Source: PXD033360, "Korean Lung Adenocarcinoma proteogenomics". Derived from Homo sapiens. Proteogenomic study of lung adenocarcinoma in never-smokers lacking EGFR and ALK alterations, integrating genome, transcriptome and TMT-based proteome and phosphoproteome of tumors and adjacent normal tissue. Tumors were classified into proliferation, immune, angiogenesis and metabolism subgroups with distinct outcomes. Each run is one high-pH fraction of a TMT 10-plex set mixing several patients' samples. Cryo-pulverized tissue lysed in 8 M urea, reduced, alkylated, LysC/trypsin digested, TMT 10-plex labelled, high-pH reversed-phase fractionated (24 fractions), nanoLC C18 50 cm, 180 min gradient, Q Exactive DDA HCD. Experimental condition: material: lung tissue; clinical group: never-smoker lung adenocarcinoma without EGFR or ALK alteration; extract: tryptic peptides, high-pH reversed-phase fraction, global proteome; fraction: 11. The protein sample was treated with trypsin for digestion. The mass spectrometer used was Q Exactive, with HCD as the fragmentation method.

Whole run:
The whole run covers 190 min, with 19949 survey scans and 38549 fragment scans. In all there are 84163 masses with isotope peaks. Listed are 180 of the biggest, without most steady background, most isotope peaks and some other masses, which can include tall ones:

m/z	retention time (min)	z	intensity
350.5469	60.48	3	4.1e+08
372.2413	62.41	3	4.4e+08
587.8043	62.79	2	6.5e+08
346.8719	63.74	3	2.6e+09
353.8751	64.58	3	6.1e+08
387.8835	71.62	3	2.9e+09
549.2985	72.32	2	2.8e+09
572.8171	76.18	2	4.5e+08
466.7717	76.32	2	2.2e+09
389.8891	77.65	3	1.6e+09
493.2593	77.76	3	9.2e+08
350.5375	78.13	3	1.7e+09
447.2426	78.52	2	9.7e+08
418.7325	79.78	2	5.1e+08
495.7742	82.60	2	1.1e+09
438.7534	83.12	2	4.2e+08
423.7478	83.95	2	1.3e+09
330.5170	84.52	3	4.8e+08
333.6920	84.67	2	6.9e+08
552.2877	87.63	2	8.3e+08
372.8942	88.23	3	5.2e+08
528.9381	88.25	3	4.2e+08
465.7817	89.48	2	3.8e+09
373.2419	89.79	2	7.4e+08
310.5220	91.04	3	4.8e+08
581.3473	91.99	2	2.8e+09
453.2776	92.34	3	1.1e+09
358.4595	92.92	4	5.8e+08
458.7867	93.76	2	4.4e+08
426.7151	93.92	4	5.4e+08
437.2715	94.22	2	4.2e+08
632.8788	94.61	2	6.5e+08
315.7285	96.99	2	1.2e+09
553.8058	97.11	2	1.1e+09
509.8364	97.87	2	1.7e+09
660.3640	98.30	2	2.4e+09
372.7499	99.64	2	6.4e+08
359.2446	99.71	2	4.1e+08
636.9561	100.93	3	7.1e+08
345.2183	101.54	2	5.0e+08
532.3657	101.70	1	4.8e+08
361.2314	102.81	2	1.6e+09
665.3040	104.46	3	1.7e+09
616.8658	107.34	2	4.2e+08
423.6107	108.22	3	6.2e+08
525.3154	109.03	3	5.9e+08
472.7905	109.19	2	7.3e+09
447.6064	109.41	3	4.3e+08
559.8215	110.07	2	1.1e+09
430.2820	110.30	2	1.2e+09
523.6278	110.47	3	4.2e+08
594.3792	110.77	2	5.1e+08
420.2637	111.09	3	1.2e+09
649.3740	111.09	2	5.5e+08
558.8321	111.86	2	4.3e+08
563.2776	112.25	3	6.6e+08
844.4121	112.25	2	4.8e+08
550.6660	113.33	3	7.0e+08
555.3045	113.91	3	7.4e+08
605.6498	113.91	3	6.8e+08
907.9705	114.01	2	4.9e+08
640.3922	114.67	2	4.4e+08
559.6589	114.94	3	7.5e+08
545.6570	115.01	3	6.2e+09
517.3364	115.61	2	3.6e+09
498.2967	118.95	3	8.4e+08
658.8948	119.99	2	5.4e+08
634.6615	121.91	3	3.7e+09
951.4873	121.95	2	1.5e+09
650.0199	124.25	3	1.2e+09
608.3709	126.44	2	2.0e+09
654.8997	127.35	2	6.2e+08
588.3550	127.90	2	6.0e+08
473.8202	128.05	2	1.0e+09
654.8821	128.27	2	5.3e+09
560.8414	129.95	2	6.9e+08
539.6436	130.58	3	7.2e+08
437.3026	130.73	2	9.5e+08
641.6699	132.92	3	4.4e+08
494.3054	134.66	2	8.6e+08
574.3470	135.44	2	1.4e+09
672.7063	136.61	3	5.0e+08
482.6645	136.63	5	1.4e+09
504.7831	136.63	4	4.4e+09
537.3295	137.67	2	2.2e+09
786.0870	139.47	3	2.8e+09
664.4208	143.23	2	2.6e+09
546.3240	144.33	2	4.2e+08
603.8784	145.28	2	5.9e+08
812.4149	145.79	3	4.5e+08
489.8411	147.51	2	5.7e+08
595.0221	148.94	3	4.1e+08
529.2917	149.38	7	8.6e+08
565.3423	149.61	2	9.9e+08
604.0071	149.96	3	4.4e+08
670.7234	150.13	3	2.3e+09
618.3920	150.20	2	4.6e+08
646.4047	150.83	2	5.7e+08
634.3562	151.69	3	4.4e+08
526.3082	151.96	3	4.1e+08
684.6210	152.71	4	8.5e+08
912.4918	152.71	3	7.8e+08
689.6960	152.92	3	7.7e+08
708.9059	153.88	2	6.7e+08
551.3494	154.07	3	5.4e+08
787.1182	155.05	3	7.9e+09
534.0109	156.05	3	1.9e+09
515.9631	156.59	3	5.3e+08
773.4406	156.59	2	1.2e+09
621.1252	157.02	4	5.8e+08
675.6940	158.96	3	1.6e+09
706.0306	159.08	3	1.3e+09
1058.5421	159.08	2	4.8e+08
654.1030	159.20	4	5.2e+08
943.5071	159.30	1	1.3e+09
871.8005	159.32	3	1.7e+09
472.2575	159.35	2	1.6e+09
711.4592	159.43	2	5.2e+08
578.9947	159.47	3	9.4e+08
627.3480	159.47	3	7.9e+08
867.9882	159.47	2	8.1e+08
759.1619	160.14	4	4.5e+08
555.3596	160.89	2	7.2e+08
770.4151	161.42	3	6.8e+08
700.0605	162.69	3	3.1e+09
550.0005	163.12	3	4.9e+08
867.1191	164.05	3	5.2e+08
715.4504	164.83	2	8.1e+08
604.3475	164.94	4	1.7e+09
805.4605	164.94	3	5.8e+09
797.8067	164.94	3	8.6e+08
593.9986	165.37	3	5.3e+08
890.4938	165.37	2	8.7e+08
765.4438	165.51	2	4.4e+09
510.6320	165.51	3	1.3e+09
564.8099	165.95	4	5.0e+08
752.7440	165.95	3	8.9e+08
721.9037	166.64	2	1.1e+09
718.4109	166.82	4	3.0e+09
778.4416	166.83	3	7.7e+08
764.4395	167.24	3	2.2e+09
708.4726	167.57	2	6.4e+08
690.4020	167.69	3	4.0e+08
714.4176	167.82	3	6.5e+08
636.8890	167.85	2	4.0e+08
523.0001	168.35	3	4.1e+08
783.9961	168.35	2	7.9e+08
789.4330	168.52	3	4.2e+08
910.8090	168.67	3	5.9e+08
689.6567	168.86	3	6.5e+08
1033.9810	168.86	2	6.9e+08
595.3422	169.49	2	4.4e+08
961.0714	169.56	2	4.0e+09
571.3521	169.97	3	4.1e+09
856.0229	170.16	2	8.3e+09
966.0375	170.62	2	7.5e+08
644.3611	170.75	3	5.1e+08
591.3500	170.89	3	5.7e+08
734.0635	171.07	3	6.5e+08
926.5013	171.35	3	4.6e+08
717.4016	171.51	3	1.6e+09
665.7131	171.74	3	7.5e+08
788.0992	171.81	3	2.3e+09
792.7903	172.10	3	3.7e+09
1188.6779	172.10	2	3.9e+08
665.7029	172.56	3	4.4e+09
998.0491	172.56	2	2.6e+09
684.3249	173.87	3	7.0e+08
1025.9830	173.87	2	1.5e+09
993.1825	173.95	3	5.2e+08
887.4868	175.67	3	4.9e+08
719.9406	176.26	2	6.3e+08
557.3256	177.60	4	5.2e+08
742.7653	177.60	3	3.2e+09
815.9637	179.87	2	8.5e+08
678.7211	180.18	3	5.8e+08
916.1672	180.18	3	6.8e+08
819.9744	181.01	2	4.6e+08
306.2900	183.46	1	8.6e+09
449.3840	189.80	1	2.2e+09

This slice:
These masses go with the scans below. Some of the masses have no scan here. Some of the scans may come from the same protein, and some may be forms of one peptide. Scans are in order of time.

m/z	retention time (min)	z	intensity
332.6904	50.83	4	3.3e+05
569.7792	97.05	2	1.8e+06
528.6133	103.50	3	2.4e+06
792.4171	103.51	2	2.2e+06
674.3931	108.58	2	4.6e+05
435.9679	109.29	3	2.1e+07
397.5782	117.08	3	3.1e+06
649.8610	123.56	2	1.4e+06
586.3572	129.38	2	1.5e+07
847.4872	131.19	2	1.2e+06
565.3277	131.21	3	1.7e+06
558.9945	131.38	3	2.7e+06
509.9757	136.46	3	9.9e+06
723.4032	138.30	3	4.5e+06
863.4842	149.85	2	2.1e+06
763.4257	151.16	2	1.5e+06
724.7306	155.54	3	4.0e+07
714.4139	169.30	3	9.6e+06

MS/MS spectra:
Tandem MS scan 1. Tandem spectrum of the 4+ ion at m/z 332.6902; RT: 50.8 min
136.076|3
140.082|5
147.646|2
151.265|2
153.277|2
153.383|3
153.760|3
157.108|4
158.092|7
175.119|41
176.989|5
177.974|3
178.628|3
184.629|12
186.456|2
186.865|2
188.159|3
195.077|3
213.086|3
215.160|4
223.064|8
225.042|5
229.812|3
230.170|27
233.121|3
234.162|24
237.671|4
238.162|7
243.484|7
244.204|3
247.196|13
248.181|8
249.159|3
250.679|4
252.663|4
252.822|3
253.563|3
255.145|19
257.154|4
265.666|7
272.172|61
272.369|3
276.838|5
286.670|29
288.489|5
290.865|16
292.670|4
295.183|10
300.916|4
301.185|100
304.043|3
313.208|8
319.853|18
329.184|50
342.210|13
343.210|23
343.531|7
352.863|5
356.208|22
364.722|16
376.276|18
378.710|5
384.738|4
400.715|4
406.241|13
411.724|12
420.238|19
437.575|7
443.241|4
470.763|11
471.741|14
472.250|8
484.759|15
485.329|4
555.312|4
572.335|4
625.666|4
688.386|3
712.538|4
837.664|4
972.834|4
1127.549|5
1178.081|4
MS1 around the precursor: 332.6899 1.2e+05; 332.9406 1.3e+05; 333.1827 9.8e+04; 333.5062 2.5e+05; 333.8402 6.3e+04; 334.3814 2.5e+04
Top hit: [+229.1629]-RADRQEAPR
Match probability: 0.95
From: 3'-5' exoribonuclease HELZ2 (HELZ2, Q9BYK8)
Labelled peaks: 175.12 (y1); 272.17 (y2); 343.21 (y3); 472.25 (y4); 378.71 (y6^2+); 471.74 (y8^2+); 572.34 (b3); 286.67 (b3^2+); 364.72 (b4^2+); 243.48 (b4^3+); 329.18 (b6^3+); 352.86 (b7^3+); 157.11 (y1-H2O); 158.09 (y1-NH3); 255.15 (y2-NH3); 555.31 (b3-NH3); 356.21 (b4-NH3^2+); 420.24 (b5-NH3^2+); 484.76 (b6-NH3^2+); 230.17 (intact tag)

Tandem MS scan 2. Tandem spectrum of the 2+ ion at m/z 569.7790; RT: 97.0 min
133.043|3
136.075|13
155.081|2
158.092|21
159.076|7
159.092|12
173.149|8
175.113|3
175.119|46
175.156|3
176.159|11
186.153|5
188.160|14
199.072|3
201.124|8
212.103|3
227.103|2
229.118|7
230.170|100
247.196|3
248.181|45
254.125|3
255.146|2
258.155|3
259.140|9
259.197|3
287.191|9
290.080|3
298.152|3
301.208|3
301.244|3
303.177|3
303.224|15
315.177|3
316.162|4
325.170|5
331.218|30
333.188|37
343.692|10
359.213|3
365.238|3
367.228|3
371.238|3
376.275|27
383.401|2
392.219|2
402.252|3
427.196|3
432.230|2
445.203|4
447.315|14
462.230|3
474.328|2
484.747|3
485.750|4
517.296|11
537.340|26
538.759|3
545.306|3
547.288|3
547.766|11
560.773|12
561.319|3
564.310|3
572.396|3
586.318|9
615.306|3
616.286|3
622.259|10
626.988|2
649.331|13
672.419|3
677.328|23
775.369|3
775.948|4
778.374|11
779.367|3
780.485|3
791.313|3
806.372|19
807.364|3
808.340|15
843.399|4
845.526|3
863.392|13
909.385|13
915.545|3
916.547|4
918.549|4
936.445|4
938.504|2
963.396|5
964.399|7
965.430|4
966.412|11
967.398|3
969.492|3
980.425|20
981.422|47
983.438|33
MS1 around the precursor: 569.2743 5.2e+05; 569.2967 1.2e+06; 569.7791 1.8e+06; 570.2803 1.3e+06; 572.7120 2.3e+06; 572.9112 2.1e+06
Top hit: [+229.1629]-TWC[+57.0215]EGTR
Match probability: 0.99
From: Hepatocyte growth factor activator serine protease (HGFAC, Q04756)
Labelled peaks: 175.12 (y1); 333.19 (y3); 462.23 (y4); 622.26 (y5); 808.34 (y6); 331.22 (b1); 517.30 (b2); 677.33 (b3); 806.37 (b4); 863.39 (b5); 158.09 (y1-NH3); 258.16 (y2-H2O); 259.14 (y2-NH3); 315.18 (y3-H2O); 316.16 (y3-NH3); 445.20 (y4-NH3); 791.31 (y6-NH3); 303.22 (a1); 649.33 (a3); 778.37 (a4); 560.77 (precursor-H2O^2+); 133.04 (immonium C(cam)); 159.09 (immonium W); 230.17 (intact tag)

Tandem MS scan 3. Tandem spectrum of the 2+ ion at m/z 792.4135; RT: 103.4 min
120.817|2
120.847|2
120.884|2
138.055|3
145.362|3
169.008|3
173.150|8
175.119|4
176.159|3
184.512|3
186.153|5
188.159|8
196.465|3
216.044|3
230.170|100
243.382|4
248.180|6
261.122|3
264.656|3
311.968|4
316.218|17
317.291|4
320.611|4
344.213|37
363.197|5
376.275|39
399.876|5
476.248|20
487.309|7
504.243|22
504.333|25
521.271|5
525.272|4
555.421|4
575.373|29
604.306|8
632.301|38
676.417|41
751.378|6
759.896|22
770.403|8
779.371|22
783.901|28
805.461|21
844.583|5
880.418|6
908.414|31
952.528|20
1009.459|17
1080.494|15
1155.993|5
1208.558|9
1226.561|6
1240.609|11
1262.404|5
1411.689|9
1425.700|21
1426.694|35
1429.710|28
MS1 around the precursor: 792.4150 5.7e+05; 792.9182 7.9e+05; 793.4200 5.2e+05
Top hit: [+229.1629]-NC[+57.0215]QFETAQK[+229.1629]
Match probability: 0.99
From: Disintegrin and metalloproteinase domain-containing protein 17 (ADAM17, P78536)
Labelled peaks: 376.28 (y1); 504.33 (y2); 575.37 (y3); 676.42 (y4); 805.46 (y5); 952.53 (y6); 1240.61 (y8); 344.21 (b1); 504.24 (b2); 632.30 (b3); 779.37 (b4); 908.41 (b5); 1009.46 (b6); 1080.49 (b7); 1208.56 (b8); 487.31 (y2-NH3); 316.22 (a1); 476.25 (a2); 604.31 (a3); 751.38 (a4); 880.42 (a5); 783.90 (precursor-NH3^2+); 230.17 (intact tag)

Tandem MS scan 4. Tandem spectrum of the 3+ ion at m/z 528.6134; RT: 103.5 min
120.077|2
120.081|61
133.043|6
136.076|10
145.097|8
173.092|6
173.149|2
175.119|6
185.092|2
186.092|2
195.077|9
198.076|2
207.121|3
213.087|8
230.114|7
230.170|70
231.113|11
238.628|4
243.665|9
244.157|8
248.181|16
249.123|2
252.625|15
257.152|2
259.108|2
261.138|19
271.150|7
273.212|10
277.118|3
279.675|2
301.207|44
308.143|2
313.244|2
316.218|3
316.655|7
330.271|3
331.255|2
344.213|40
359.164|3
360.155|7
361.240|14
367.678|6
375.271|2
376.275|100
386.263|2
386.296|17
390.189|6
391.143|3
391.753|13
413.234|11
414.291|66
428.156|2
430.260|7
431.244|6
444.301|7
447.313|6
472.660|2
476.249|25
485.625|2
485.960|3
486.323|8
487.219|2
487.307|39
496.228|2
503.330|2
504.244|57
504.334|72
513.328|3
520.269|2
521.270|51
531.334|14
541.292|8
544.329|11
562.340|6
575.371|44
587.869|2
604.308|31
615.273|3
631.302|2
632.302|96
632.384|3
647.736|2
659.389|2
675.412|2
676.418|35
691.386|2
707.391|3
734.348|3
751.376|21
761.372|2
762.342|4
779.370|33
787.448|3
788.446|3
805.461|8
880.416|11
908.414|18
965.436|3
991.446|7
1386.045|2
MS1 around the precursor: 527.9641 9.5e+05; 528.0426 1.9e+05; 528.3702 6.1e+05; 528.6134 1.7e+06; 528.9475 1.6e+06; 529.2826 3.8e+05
Same neutral mass as scan 3, at another charge and at about the same time. Shared peaks include scan 3's b3, b4, b5, y1, y2, y3, y4 and y5.
Top hit: [+229.1629]-NC[+57.0215]QFETAQK[+229.1629]
Match probability: 0.99
From: Disintegrin and metalloproteinase domain-containing protein 17 (ADAM17, P78536)
Labelled peaks: 376.28 (y1); 504.33 (y2); 575.37 (y3); 676.42 (y4); 805.46 (y5); 344.21 (b1); 504.24 (b2); 632.30 (b3); 779.37 (b4); 908.41 (b5); 486.32 (y2-H2O); 487.31 (y2-NH3); 244.16 (y2-NH3^2+); 279.68 (y3-NH3^2+); 659.39 (y4-NH3); 787.45 (y5-H2O); 487.22 (b2-NH3); 615.27 (b3-NH3); 762.34 (b4-NH3); 991.45 (b6-H2O); 316.22 (a1); 476.25 (a2); 604.31 (a3); 751.38 (a4); 880.42 (a5); 145.10 (internal TA-CO); 173.09 (internal TA); 249.12 (internal FE-CO); 259.11 (internal FE-H2O); 277.12 (internal FE); 120.08 (immonium F); 133.04 (immonium C(cam)); 230.17 (intact tag)

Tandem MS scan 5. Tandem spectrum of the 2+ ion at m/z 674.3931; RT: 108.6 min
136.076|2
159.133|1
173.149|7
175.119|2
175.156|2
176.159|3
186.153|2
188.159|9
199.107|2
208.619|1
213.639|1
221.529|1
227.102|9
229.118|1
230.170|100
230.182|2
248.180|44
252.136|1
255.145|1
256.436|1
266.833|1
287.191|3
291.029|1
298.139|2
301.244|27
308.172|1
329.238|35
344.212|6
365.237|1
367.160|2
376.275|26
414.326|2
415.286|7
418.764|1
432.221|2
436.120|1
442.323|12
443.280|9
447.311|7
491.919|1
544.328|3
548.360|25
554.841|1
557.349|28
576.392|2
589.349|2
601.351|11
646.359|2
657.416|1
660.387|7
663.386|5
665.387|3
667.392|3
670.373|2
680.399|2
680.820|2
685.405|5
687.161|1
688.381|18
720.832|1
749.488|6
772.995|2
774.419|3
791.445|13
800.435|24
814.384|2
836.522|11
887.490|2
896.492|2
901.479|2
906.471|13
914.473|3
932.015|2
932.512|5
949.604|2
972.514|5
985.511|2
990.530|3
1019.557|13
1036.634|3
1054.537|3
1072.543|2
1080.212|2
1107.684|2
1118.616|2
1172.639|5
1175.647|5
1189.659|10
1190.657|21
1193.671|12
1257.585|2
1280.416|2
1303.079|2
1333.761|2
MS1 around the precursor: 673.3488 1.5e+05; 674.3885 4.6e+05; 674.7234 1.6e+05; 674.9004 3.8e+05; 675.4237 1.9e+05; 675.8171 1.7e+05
Top hit: [+229.1629]-VIDQDTAK[+229.1629]
Match probability: 0.90
From: Cell surface hyaluronidase CEMIP2 (CEMIP2, Q9UHN6)
Labelled peaks: 376.28 (y1); 447.31 (y2); 548.36 (y3); 663.39 (y4); 791.45 (y5); 906.47 (y6); 1019.56 (y7); 329.24 (b1); 442.32 (b2); 557.35 (b3); 685.41 (b4); 800.44 (b5); 901.48 (b6); 972.51 (b7); 646.36 (y4-NH3); 774.42 (y5-NH3); 667.39 (b4-H2O); 301.24 (a1); 414.33 (a2); 657.42 (a4); 665.39 (precursor-H2O^2+); 230.17 (intact tag)

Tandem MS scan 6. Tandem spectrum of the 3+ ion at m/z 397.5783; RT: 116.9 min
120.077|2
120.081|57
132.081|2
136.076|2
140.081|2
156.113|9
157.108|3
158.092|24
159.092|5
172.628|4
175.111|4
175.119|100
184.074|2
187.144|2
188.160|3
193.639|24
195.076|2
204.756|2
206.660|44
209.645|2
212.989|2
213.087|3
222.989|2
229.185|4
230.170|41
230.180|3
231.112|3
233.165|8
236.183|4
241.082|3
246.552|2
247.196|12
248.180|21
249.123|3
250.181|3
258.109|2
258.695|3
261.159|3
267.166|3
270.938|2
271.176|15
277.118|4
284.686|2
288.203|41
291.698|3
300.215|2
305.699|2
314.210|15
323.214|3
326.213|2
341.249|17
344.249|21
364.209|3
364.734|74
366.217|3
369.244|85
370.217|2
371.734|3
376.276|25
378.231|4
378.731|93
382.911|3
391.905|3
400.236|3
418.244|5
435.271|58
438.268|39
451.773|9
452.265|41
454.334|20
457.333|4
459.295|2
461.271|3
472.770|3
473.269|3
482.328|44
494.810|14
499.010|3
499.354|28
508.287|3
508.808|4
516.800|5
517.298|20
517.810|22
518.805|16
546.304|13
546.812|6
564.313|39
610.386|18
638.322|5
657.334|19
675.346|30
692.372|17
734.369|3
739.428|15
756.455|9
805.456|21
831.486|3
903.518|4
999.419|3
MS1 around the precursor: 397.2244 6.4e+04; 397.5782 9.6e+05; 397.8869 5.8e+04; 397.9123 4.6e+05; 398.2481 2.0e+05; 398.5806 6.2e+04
Top hit: [+229.1629]-RLQEFLR
Match probability: 0.99
From: Cell surface hyaluronidase CEMIP2 (CEMIP2, Q9UHN6)
Labelled peaks: 175.12 (y1); 288.20 (y2); 435.27 (y3); 564.31 (y4); 692.37 (y5); 805.46 (y6); 193.64 (b1^2+); 499.35 (b2); 250.18 (b2^2+); 314.21 (b3^2+); 756.46 (b4); 378.73 (b4^2+); 903.52 (b5); 452.27 (b5^2+); 508.81 (b6^2+); 157.11 (y1-H2O); 158.09 (y1-NH3); 271.18 (y2-NH3); 418.24 (y3-NH3); 546.30 (y4-H2O); 675.35 (y5-NH3); 482.33 (b2-NH3); 610.39 (b3-NH3); 305.70 (b3-NH3^2+); 739.43 (b4-NH3); 370.22 (b4-NH3^2+); 391.91 (precursor-NH3^3+); 233.17 (internal FL-CO); 249.12 (internal EF-CO); 258.11 (internal QE); 261.16 (internal FL); 277.12 (internal EF); 120.08 (immonium F); 230.17 (intact tag)

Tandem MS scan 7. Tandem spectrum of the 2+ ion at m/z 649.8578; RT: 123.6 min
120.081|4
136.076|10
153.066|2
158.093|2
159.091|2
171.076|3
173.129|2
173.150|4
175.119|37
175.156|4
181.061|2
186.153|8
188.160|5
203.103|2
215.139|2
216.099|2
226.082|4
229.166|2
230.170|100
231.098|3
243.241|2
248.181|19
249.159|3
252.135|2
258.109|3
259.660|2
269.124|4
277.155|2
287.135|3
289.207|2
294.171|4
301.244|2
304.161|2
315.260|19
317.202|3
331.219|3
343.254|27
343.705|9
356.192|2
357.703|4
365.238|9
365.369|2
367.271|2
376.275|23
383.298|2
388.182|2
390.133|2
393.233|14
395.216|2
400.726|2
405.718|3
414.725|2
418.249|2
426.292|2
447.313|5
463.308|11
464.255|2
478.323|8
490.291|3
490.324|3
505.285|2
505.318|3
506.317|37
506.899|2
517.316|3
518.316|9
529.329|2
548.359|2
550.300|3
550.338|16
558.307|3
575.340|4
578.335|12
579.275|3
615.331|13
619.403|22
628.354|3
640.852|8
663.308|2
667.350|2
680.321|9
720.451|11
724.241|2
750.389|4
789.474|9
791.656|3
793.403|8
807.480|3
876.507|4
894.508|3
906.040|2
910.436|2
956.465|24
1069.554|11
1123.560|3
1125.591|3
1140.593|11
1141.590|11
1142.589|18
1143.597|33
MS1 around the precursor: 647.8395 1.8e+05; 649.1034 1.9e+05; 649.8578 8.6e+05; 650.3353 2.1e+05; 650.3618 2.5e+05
Top hit: [+229.1629]-LYLTSSTER
Match probability: 0.90
From: Disintegrin and metalloproteinase domain-containing protein 17 (ADAM17, P78536)
Labelled peaks: 175.12 (y1); 304.16 (y2); 579.28 (y5); 680.32 (y6); 793.40 (y7); 956.47 (y8); 343.25 (b1); 506.32 (b2); 619.40 (b3); 720.45 (b4); 807.48 (b5); 894.51 (b6); 158.09 (y1-NH3); 287.14 (y2-NH3); 388.18 (y3-NH3); 789.47 (b5-H2O); 876.51 (b6-H2O); 315.26 (a1); 478.32 (a2); 640.85 (precursor-H2O^2+); 136.08 (immonium Y); 230.17 (intact tag)

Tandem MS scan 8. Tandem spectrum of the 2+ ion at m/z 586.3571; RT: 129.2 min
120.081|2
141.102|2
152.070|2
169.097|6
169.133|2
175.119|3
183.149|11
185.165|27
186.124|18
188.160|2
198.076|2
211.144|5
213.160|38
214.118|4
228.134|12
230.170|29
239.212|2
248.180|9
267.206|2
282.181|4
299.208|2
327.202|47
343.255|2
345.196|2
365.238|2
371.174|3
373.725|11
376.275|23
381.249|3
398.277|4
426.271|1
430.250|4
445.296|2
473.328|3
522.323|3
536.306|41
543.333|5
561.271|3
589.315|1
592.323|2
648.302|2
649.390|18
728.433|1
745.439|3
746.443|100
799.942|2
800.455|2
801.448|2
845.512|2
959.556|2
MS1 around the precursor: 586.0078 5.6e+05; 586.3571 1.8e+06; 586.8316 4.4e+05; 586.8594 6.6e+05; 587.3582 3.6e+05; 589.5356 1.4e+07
Top hit: VLNVPLC[+57.0215]K[+229.1629]
Match probability: 0.99
From: Folate receptor alpha (FOLR1, P15328)
Labelled peaks: 376.28 (y1); 536.31 (y2); 649.39 (y3); 746.44 (y4); 373.73 (y4^2+); 845.51 (y5); 959.56 (y6); 213.16 (b2); 327.20 (b3); 426.27 (b4); 728.43 (y4-H2O); 185.17 (a2); 299.21 (a3); 398.28 (a4); 183.15 (internal PL-CO); 186.12 (internal NV-CO); 211.14 (internal PL); 214.12 (internal NV); 228.13 (internal LN); 371.17 (internal PLC[+57.0215]); 230.17 (intact tag)

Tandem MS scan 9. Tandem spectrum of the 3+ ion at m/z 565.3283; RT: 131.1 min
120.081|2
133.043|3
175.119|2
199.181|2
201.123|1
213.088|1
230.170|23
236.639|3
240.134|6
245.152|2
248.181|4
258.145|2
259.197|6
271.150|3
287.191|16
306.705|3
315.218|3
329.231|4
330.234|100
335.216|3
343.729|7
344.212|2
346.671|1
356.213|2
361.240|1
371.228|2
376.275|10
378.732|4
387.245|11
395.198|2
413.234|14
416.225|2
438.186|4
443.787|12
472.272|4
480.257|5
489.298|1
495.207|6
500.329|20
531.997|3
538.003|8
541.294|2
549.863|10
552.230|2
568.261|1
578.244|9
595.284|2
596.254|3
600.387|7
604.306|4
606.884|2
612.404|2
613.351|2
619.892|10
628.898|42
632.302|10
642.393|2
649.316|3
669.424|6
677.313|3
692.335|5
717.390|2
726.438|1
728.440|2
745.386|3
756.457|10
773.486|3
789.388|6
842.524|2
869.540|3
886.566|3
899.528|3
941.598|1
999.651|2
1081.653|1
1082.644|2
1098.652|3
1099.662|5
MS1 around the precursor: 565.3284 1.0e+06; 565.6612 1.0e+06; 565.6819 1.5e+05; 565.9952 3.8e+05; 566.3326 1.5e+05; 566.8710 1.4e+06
Top hit: [+229.1629]-GC[+47.9847]GTVLLSGPRK[+229.1629]
Match probability: 0.90
From: Large ribosomal subunit protein eL18 (RPL18, Q07020)
Labelled peaks: 376.28 (y1); 315.22 (y3^2+); 343.73 (y4^2+); 773.49 (y5); 387.25 (y5^2+); 886.57 (y6); 443.79 (y6^2+); 999.65 (y7); 500.33 (y7^2+); 549.86 (y8^2+); 600.39 (y9^2+); 628.90 (y10^2+); 287.19 (b1); 438.19 (b2); 495.21 (b3); 596.25 (b4); 612.40 (y3-NH3); 306.71 (y3-NH3^2+); 669.42 (y4-NH3); 335.22 (y4-NH3^2+); 756.46 (y5-NH3); 378.73 (y5-NH3^2+); 869.54 (y6-NH3); 619.89 (y10-H2O^2+); 578.24 (b4-H2O); 677.31 (b5-H2O); 259.20 (a1); 568.26 (a4); 201.12 (internal TV); 240.13 (internal GTV-H2O); 258.15 (internal GTV); 371.23 (internal GTVL); 230.17 (intact tag)

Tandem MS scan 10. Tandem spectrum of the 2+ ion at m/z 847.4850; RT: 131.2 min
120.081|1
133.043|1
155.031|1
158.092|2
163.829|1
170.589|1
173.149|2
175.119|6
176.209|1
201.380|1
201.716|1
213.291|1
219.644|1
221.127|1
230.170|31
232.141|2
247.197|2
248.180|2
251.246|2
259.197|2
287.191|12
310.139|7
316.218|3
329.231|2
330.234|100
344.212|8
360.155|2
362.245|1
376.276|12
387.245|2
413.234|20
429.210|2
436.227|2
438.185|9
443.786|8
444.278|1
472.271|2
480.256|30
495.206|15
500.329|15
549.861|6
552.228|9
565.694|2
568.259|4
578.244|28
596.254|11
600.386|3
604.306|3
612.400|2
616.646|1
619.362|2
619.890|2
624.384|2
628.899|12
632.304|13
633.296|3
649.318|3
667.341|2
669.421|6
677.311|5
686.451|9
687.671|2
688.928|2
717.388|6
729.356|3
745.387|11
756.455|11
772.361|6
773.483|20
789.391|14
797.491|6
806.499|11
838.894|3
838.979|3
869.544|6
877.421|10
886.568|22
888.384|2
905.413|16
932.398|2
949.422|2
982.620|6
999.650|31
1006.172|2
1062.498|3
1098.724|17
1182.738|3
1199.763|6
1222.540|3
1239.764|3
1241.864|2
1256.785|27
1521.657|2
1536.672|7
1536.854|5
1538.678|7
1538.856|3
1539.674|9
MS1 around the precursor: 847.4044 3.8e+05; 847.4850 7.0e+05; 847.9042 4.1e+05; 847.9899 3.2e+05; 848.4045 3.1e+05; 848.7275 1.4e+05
Same neutral mass as scan 9, in a different charge state and at about the same time. Recurring here: scan 9's y5, y6, y6^2+, y7, y7^2+, y8^2+, y9^2+ and y10^2+.
Top hit: [+229.1629]-GC[+47.9847]GTVLLSGPRK[+229.1629]
Match probability: 0.90
From: Large ribosomal subunit protein eL18 (RPL18, Q07020)
Labelled peaks: 376.28 (y1); 686.45 (y4); 773.48 (y5); 886.57 (y6); 443.79 (y6^2+); 999.65 (y7); 500.33 (y7^2+); 1098.72 (y8); 549.86 (y8^2+); 1199.76 (y9); 600.39 (y9^2+); 1256.79 (y10); 628.90 (y10^2+); 287.19 (b1); 438.19 (b2); 495.21 (b3); 596.25 (b4); 612.40 (y3-NH3); 669.42 (y4-NH3); 756.46 (y5-NH3); 869.54 (y6-NH3); 982.62 (y7-NH3); 1182.74 (y9-NH3); 1239.76 (y10-NH3); 619.89 (y10-H2O^2+); 578.24 (b4-H2O); 677.31 (b5-H2O); 259.20 (a1); 568.26 (a4); 838.98 (precursor-NH3^2+); 230.17 (intact tag)

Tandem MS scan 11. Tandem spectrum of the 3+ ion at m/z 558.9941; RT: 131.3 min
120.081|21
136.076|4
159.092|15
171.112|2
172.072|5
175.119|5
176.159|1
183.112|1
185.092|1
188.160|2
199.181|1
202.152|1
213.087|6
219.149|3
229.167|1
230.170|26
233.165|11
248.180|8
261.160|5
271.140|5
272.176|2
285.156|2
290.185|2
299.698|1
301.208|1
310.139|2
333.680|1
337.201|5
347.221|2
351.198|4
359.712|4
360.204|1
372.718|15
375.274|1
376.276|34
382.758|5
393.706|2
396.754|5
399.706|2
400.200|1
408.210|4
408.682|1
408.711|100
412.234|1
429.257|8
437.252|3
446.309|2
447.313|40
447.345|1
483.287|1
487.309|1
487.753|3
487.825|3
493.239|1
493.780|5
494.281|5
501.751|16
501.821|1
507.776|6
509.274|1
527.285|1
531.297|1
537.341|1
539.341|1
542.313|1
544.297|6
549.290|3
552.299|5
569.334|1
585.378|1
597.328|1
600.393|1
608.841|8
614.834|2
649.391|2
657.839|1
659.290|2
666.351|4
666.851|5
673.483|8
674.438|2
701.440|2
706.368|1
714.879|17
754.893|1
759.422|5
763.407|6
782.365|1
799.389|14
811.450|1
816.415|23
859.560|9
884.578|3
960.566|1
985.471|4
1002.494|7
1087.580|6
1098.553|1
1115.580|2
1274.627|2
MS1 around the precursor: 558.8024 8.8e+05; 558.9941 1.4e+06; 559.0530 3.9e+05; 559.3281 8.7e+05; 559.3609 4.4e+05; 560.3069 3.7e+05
Top hit: [+229.1629]-RNNSDWLLAK[+229.1629]
Match probability: 0.98
From: NAD-capped RNA hydrolase NUDT12 (NUDT12, Q9BQG2)
Labelled peaks: 376.28 (y1); 447.31 (y2); 673.48 (y4); 859.56 (y5); 351.20 (b4^2+); 816.42 (b5); 408.71 (b5^2+); 1002.49 (b6); 501.75 (b6^2+); 1115.58 (b7); 614.83 (b8^2+); 483.29 (b2-NH3); 597.33 (b3-NH3); 799.39 (b5-NH3); 399.71 (b5-H2O^2+); 400.20 (b5-NH3^2+); 985.47 (b6-NH3); 493.24 (b6-NH3^2+); 1098.55 (b7-NH3); 549.29 (b7-H2O^2+); 1087.58 (a7); 159.09 (immonium W); 230.17 (intact tag)

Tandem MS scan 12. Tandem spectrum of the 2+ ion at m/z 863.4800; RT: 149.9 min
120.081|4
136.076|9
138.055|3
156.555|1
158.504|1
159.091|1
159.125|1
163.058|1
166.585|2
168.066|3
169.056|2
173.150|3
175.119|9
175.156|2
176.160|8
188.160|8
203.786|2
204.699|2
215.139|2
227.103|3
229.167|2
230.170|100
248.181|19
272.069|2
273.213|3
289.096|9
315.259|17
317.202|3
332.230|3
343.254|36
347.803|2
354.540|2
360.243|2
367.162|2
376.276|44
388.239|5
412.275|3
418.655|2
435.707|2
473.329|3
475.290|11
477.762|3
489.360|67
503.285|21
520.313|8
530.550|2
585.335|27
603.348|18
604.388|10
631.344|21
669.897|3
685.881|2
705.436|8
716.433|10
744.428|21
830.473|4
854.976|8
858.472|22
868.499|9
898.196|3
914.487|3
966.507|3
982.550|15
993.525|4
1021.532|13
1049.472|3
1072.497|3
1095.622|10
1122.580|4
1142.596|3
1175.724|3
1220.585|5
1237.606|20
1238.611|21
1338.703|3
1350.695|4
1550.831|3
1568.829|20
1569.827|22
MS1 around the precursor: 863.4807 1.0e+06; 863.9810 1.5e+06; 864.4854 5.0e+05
Top hit: [+229.1629]-LC[+57.0215]QLNYTDIK[+229.1629]
Match probability: 0.99
From: NAD-capped RNA hydrolase NUDT12 (NUDT12, Q9BQG2)
Labelled peaks: 376.28 (y1); 489.36 (y2); 604.39 (y3); 705.44 (y4); 868.50 (y5); 982.55 (y6); 1095.62 (y7); 343.25 (b1); 503.29 (b2); 631.34 (b3); 744.43 (b4); 858.47 (b5); 1021.53 (b6); 1122.58 (b7); 1237.61 (b8); 1350.70 (b9); 1220.59 (b8-NH3); 315.26 (a1); 475.29 (a2); 603.35 (a3); 716.43 (a4); 830.47 (a5); 854.98 (precursor-NH3^2+); 289.10 (internal C[+57.0215]Q); 136.08 (immonium Y); 230.17 (intact tag); 1238.61 (b8 M+1)

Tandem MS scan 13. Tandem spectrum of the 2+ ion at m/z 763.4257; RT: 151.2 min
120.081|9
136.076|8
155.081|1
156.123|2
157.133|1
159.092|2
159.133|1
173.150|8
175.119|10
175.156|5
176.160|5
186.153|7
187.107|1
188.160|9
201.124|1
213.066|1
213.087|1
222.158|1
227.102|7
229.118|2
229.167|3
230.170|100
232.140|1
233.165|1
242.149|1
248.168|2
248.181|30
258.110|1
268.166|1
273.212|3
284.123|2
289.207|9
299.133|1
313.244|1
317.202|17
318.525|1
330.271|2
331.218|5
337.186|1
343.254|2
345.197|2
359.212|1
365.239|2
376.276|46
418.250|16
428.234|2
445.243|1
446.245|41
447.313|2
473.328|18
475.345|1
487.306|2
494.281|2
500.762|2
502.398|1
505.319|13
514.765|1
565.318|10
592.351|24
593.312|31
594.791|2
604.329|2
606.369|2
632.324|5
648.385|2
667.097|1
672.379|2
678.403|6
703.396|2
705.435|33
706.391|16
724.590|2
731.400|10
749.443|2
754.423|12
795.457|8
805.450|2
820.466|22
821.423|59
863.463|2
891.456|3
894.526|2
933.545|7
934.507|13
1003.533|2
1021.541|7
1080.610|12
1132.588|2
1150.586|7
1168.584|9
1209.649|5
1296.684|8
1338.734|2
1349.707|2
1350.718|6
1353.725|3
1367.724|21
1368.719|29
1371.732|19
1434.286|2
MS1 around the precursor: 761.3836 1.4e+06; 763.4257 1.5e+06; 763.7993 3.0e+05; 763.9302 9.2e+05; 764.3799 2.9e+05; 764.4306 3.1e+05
Top hit: [+229.1629]-SEFIDLSEK[+229.1629]
Match probability: 0.99
From: DNA-directed RNA polymerase I subunit RPA2 (POLR1B, Q9H9Y6)
Labelled peaks: 376.28 (y1); 505.32 (y2); 592.35 (y3); 705.44 (y4); 820.47 (y5); 933.55 (y6); 1080.61 (y7); 1209.65 (y8); 317.20 (b1); 446.25 (b2); 593.31 (b3); 706.39 (b4); 821.42 (b5); 934.51 (b6); 1021.54 (b7); 1150.59 (b8); 487.31 (y2-H2O); 428.23 (b2-H2O); 1003.53 (b7-H2O); 289.21 (a1); 418.25 (a2); 565.32 (a3); 678.40 (a4); 754.42 (precursor-H2O^2+); 201.12 (internal LS); 229.12 (internal ID); 120.08 (immonium F); 230.17 (intact tag)

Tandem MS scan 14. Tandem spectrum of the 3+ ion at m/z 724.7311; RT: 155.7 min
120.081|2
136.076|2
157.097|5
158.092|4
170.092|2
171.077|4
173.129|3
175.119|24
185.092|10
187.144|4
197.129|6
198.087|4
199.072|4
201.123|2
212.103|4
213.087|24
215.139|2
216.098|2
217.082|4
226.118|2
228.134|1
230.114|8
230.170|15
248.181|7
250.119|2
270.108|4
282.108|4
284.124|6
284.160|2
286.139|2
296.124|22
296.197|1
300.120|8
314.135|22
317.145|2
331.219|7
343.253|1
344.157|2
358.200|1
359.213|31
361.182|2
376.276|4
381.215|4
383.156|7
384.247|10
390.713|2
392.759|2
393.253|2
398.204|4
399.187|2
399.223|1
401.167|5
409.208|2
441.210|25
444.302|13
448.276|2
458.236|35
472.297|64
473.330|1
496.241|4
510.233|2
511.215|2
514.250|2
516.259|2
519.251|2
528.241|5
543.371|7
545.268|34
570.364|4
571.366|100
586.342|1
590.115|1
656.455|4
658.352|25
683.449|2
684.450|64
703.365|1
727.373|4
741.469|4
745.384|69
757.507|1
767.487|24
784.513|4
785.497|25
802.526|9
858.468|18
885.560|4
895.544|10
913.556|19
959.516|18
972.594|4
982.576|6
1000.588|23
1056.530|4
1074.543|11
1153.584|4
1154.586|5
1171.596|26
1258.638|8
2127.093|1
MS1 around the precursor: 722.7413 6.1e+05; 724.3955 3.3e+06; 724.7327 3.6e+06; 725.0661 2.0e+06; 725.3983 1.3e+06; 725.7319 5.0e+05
Top hit: [+229.1629]-EIVMTQSPPTLSLSPGER with an M+1 precursor
Match probability: 0.90
From: Probable non-functional immunoglobulin kappa variable 3-7 (IGKV3-7, A0A075B6H7)
Labelled peaks: 175.12 (y1); 361.18 (y3); 458.24 (y4); 545.27 (y5); 658.35 (y6); 745.38 (y7); 858.47 (y8); 959.52 (y9); 359.21 (b1); 472.30 (b2); 571.37 (b3); 158.09 (y1-NH3); 344.16 (y3-NH3); 441.21 (y4-NH3); 528.24 (y5-NH3); 727.37 (y7-H2O); 331.22 (a1); 444.30 (a2); 543.37 (a3); 157.10 (internal SP-CO); 173.13 (internal LS-CO); 185.09 (internal SP); 187.14 (internal TL-CO); 197.13 (internal TL-H2O); 198.09 (internal QS-H2O); 201.12 (internal LS); 212.10 (internal TQ-H2O); 215.14 (internal TL); 216.10 (internal QS); 230.11 (internal TQ); 284.12 (internal PGE); 317.15 (internal TQS); 399.22 (internal PTLS); 230.17 (intact tag)

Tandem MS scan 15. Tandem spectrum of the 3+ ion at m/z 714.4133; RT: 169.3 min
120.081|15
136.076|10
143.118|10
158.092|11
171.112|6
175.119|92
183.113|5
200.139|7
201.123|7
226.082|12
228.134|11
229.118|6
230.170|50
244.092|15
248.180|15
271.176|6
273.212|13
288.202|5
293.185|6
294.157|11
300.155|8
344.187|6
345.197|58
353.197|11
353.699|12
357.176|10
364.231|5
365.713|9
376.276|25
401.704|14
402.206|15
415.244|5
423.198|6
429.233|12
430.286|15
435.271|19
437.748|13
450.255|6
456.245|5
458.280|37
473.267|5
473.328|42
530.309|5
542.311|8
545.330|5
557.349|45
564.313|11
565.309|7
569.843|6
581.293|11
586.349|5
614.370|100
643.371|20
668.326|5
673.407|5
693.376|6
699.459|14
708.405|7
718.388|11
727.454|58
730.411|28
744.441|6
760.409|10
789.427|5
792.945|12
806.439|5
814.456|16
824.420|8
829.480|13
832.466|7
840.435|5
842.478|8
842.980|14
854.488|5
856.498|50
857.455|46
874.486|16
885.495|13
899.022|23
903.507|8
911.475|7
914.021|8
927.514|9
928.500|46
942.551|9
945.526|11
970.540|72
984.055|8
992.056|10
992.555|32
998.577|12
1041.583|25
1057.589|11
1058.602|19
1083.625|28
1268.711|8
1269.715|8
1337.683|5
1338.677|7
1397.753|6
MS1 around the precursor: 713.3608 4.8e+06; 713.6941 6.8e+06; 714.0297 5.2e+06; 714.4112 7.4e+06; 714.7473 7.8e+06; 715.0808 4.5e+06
Top hit: [+229.1629]-DLVGIENLIAPGREFIR
Match probability: 0.99
From: FERM, ARHGEF and pleckstrin domain-containing protein 2 (FARP2, O94887)
Labelled peaks: 175.12 (y1); 288.20 (y2); 435.27 (y3); 564.31 (y4); 874.49 (y7); 437.75 (y7^2+); 945.53 (y8); 473.27 (y8^2+); 1058.60 (y9); 586.35 (y10^2+); 643.37 (y11^2+); 792.95 (y14^2+); 842.48 (y15^2+); 899.02 (y16^2+); 345.20 (b1); 458.28 (b2); 557.35 (b3); 614.37 (b4); 727.45 (b5); 856.50 (b6); 970.54 (b7); 1083.63 (b8); 927.51 (b15^2+); 984.06 (b16^2+); 158.09 (y1-NH3); 271.18 (y2-NH3); 760.41 (y6-NH3); 857.46 (y7-NH3); 429.23 (y7-NH3^2+); 928.50 (y8-NH3); 1041.58 (y9-NH3); 1268.71 (y11-NH3); 1397.75 (y12-NH3); 430.29 (a2); 699.46 (a5); 942.55 (a7); 708.41 (precursor-H2O^3+); 143.12 (internal GI-CO); 171.11 (internal GI); 200.14 (internal NL-CO); 226.08 (internal EN-H2O); 228.13 (internal NL); 244.09 (internal EN); 300.16 (internal GIE); 357.18 (internal IEN); 120.08 (immonium F); 230.17 (intact tag); 842.98 (y15^2+ M+1); 1269.72 (y11-NH3 M+1)

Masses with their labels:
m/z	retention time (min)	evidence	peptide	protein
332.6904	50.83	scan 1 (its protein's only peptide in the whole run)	[+229.1629]-RADRQEAPR	HELZ2 (rests on one peptide)
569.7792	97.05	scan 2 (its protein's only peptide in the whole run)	[+229.1629]-TWC[+57.0215]EGTR	HGFAC (rests on one peptide)
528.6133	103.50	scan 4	[+229.1629]-NC[+57.0215]QFETAQK[+229.1629]	ADAM17
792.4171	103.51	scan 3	[+229.1629]-NC[+57.0215]QFETAQK[+229.1629]	ADAM17
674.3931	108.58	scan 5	[+229.1629]-VIDQDTAK[+229.1629]	CEMIP2
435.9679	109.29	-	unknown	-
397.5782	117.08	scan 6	[+229.1629]-RLQEFLR	CEMIP2
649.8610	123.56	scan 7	[+229.1629]-LYLTSSTER	ADAM17
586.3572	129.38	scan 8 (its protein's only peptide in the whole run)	VLNVPLC[+57.0215]K[+229.1629]	FOLR1 (rests on one peptide)
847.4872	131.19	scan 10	[+229.1629]-GC[+47.9847]GTVLLSGPRK[+229.1629]	RPL18
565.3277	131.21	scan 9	[+229.1629]-GC[+47.9847]GTVLLSGPRK[+229.1629]	RPL18
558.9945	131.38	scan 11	[+229.1629]-RNNSDWLLAK[+229.1629]	NUDT12
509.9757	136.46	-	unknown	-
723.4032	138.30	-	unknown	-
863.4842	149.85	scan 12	[+229.1629]-LC[+57.0215]QLNYTDIK[+229.1629]	NUDT12
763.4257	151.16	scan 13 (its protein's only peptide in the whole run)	[+229.1629]-SEFIDLSEK[+229.1629]	POLR1B (rests on one peptide)
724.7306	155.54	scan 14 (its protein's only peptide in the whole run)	[+229.1629]-EIVMTQSPPTLSLSPGER with an M+1 precursor	IGKV3-7 (rests on one peptide)
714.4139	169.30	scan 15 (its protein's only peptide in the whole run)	[+229.1629]-DLVGIENLIAPGREFIR	FARP2 (rests on one peptide)

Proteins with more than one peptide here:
- Scans 3, 4 and 7: 2 peptides of Disintegrin and metalloproteinase domain-containing protein 17 (ADAM17, P78536). These scans cover residues 81-89 and 524-532 of its 824 residues.
- Scans 5 and 6: 2 peptides of Cell surface hyaluronidase CEMIP2 (CEMIP2, Q9UHN6). These scans cover residues 271-278 and 296-302 of its 1383 residues.
- Scans 11 and 12: 2 peptides of NAD-capped RNA hydrolase NUDT12 (NUDT12, Q9BQG2). These scans cover residues 133-142 and 176-185 of its 462 residues.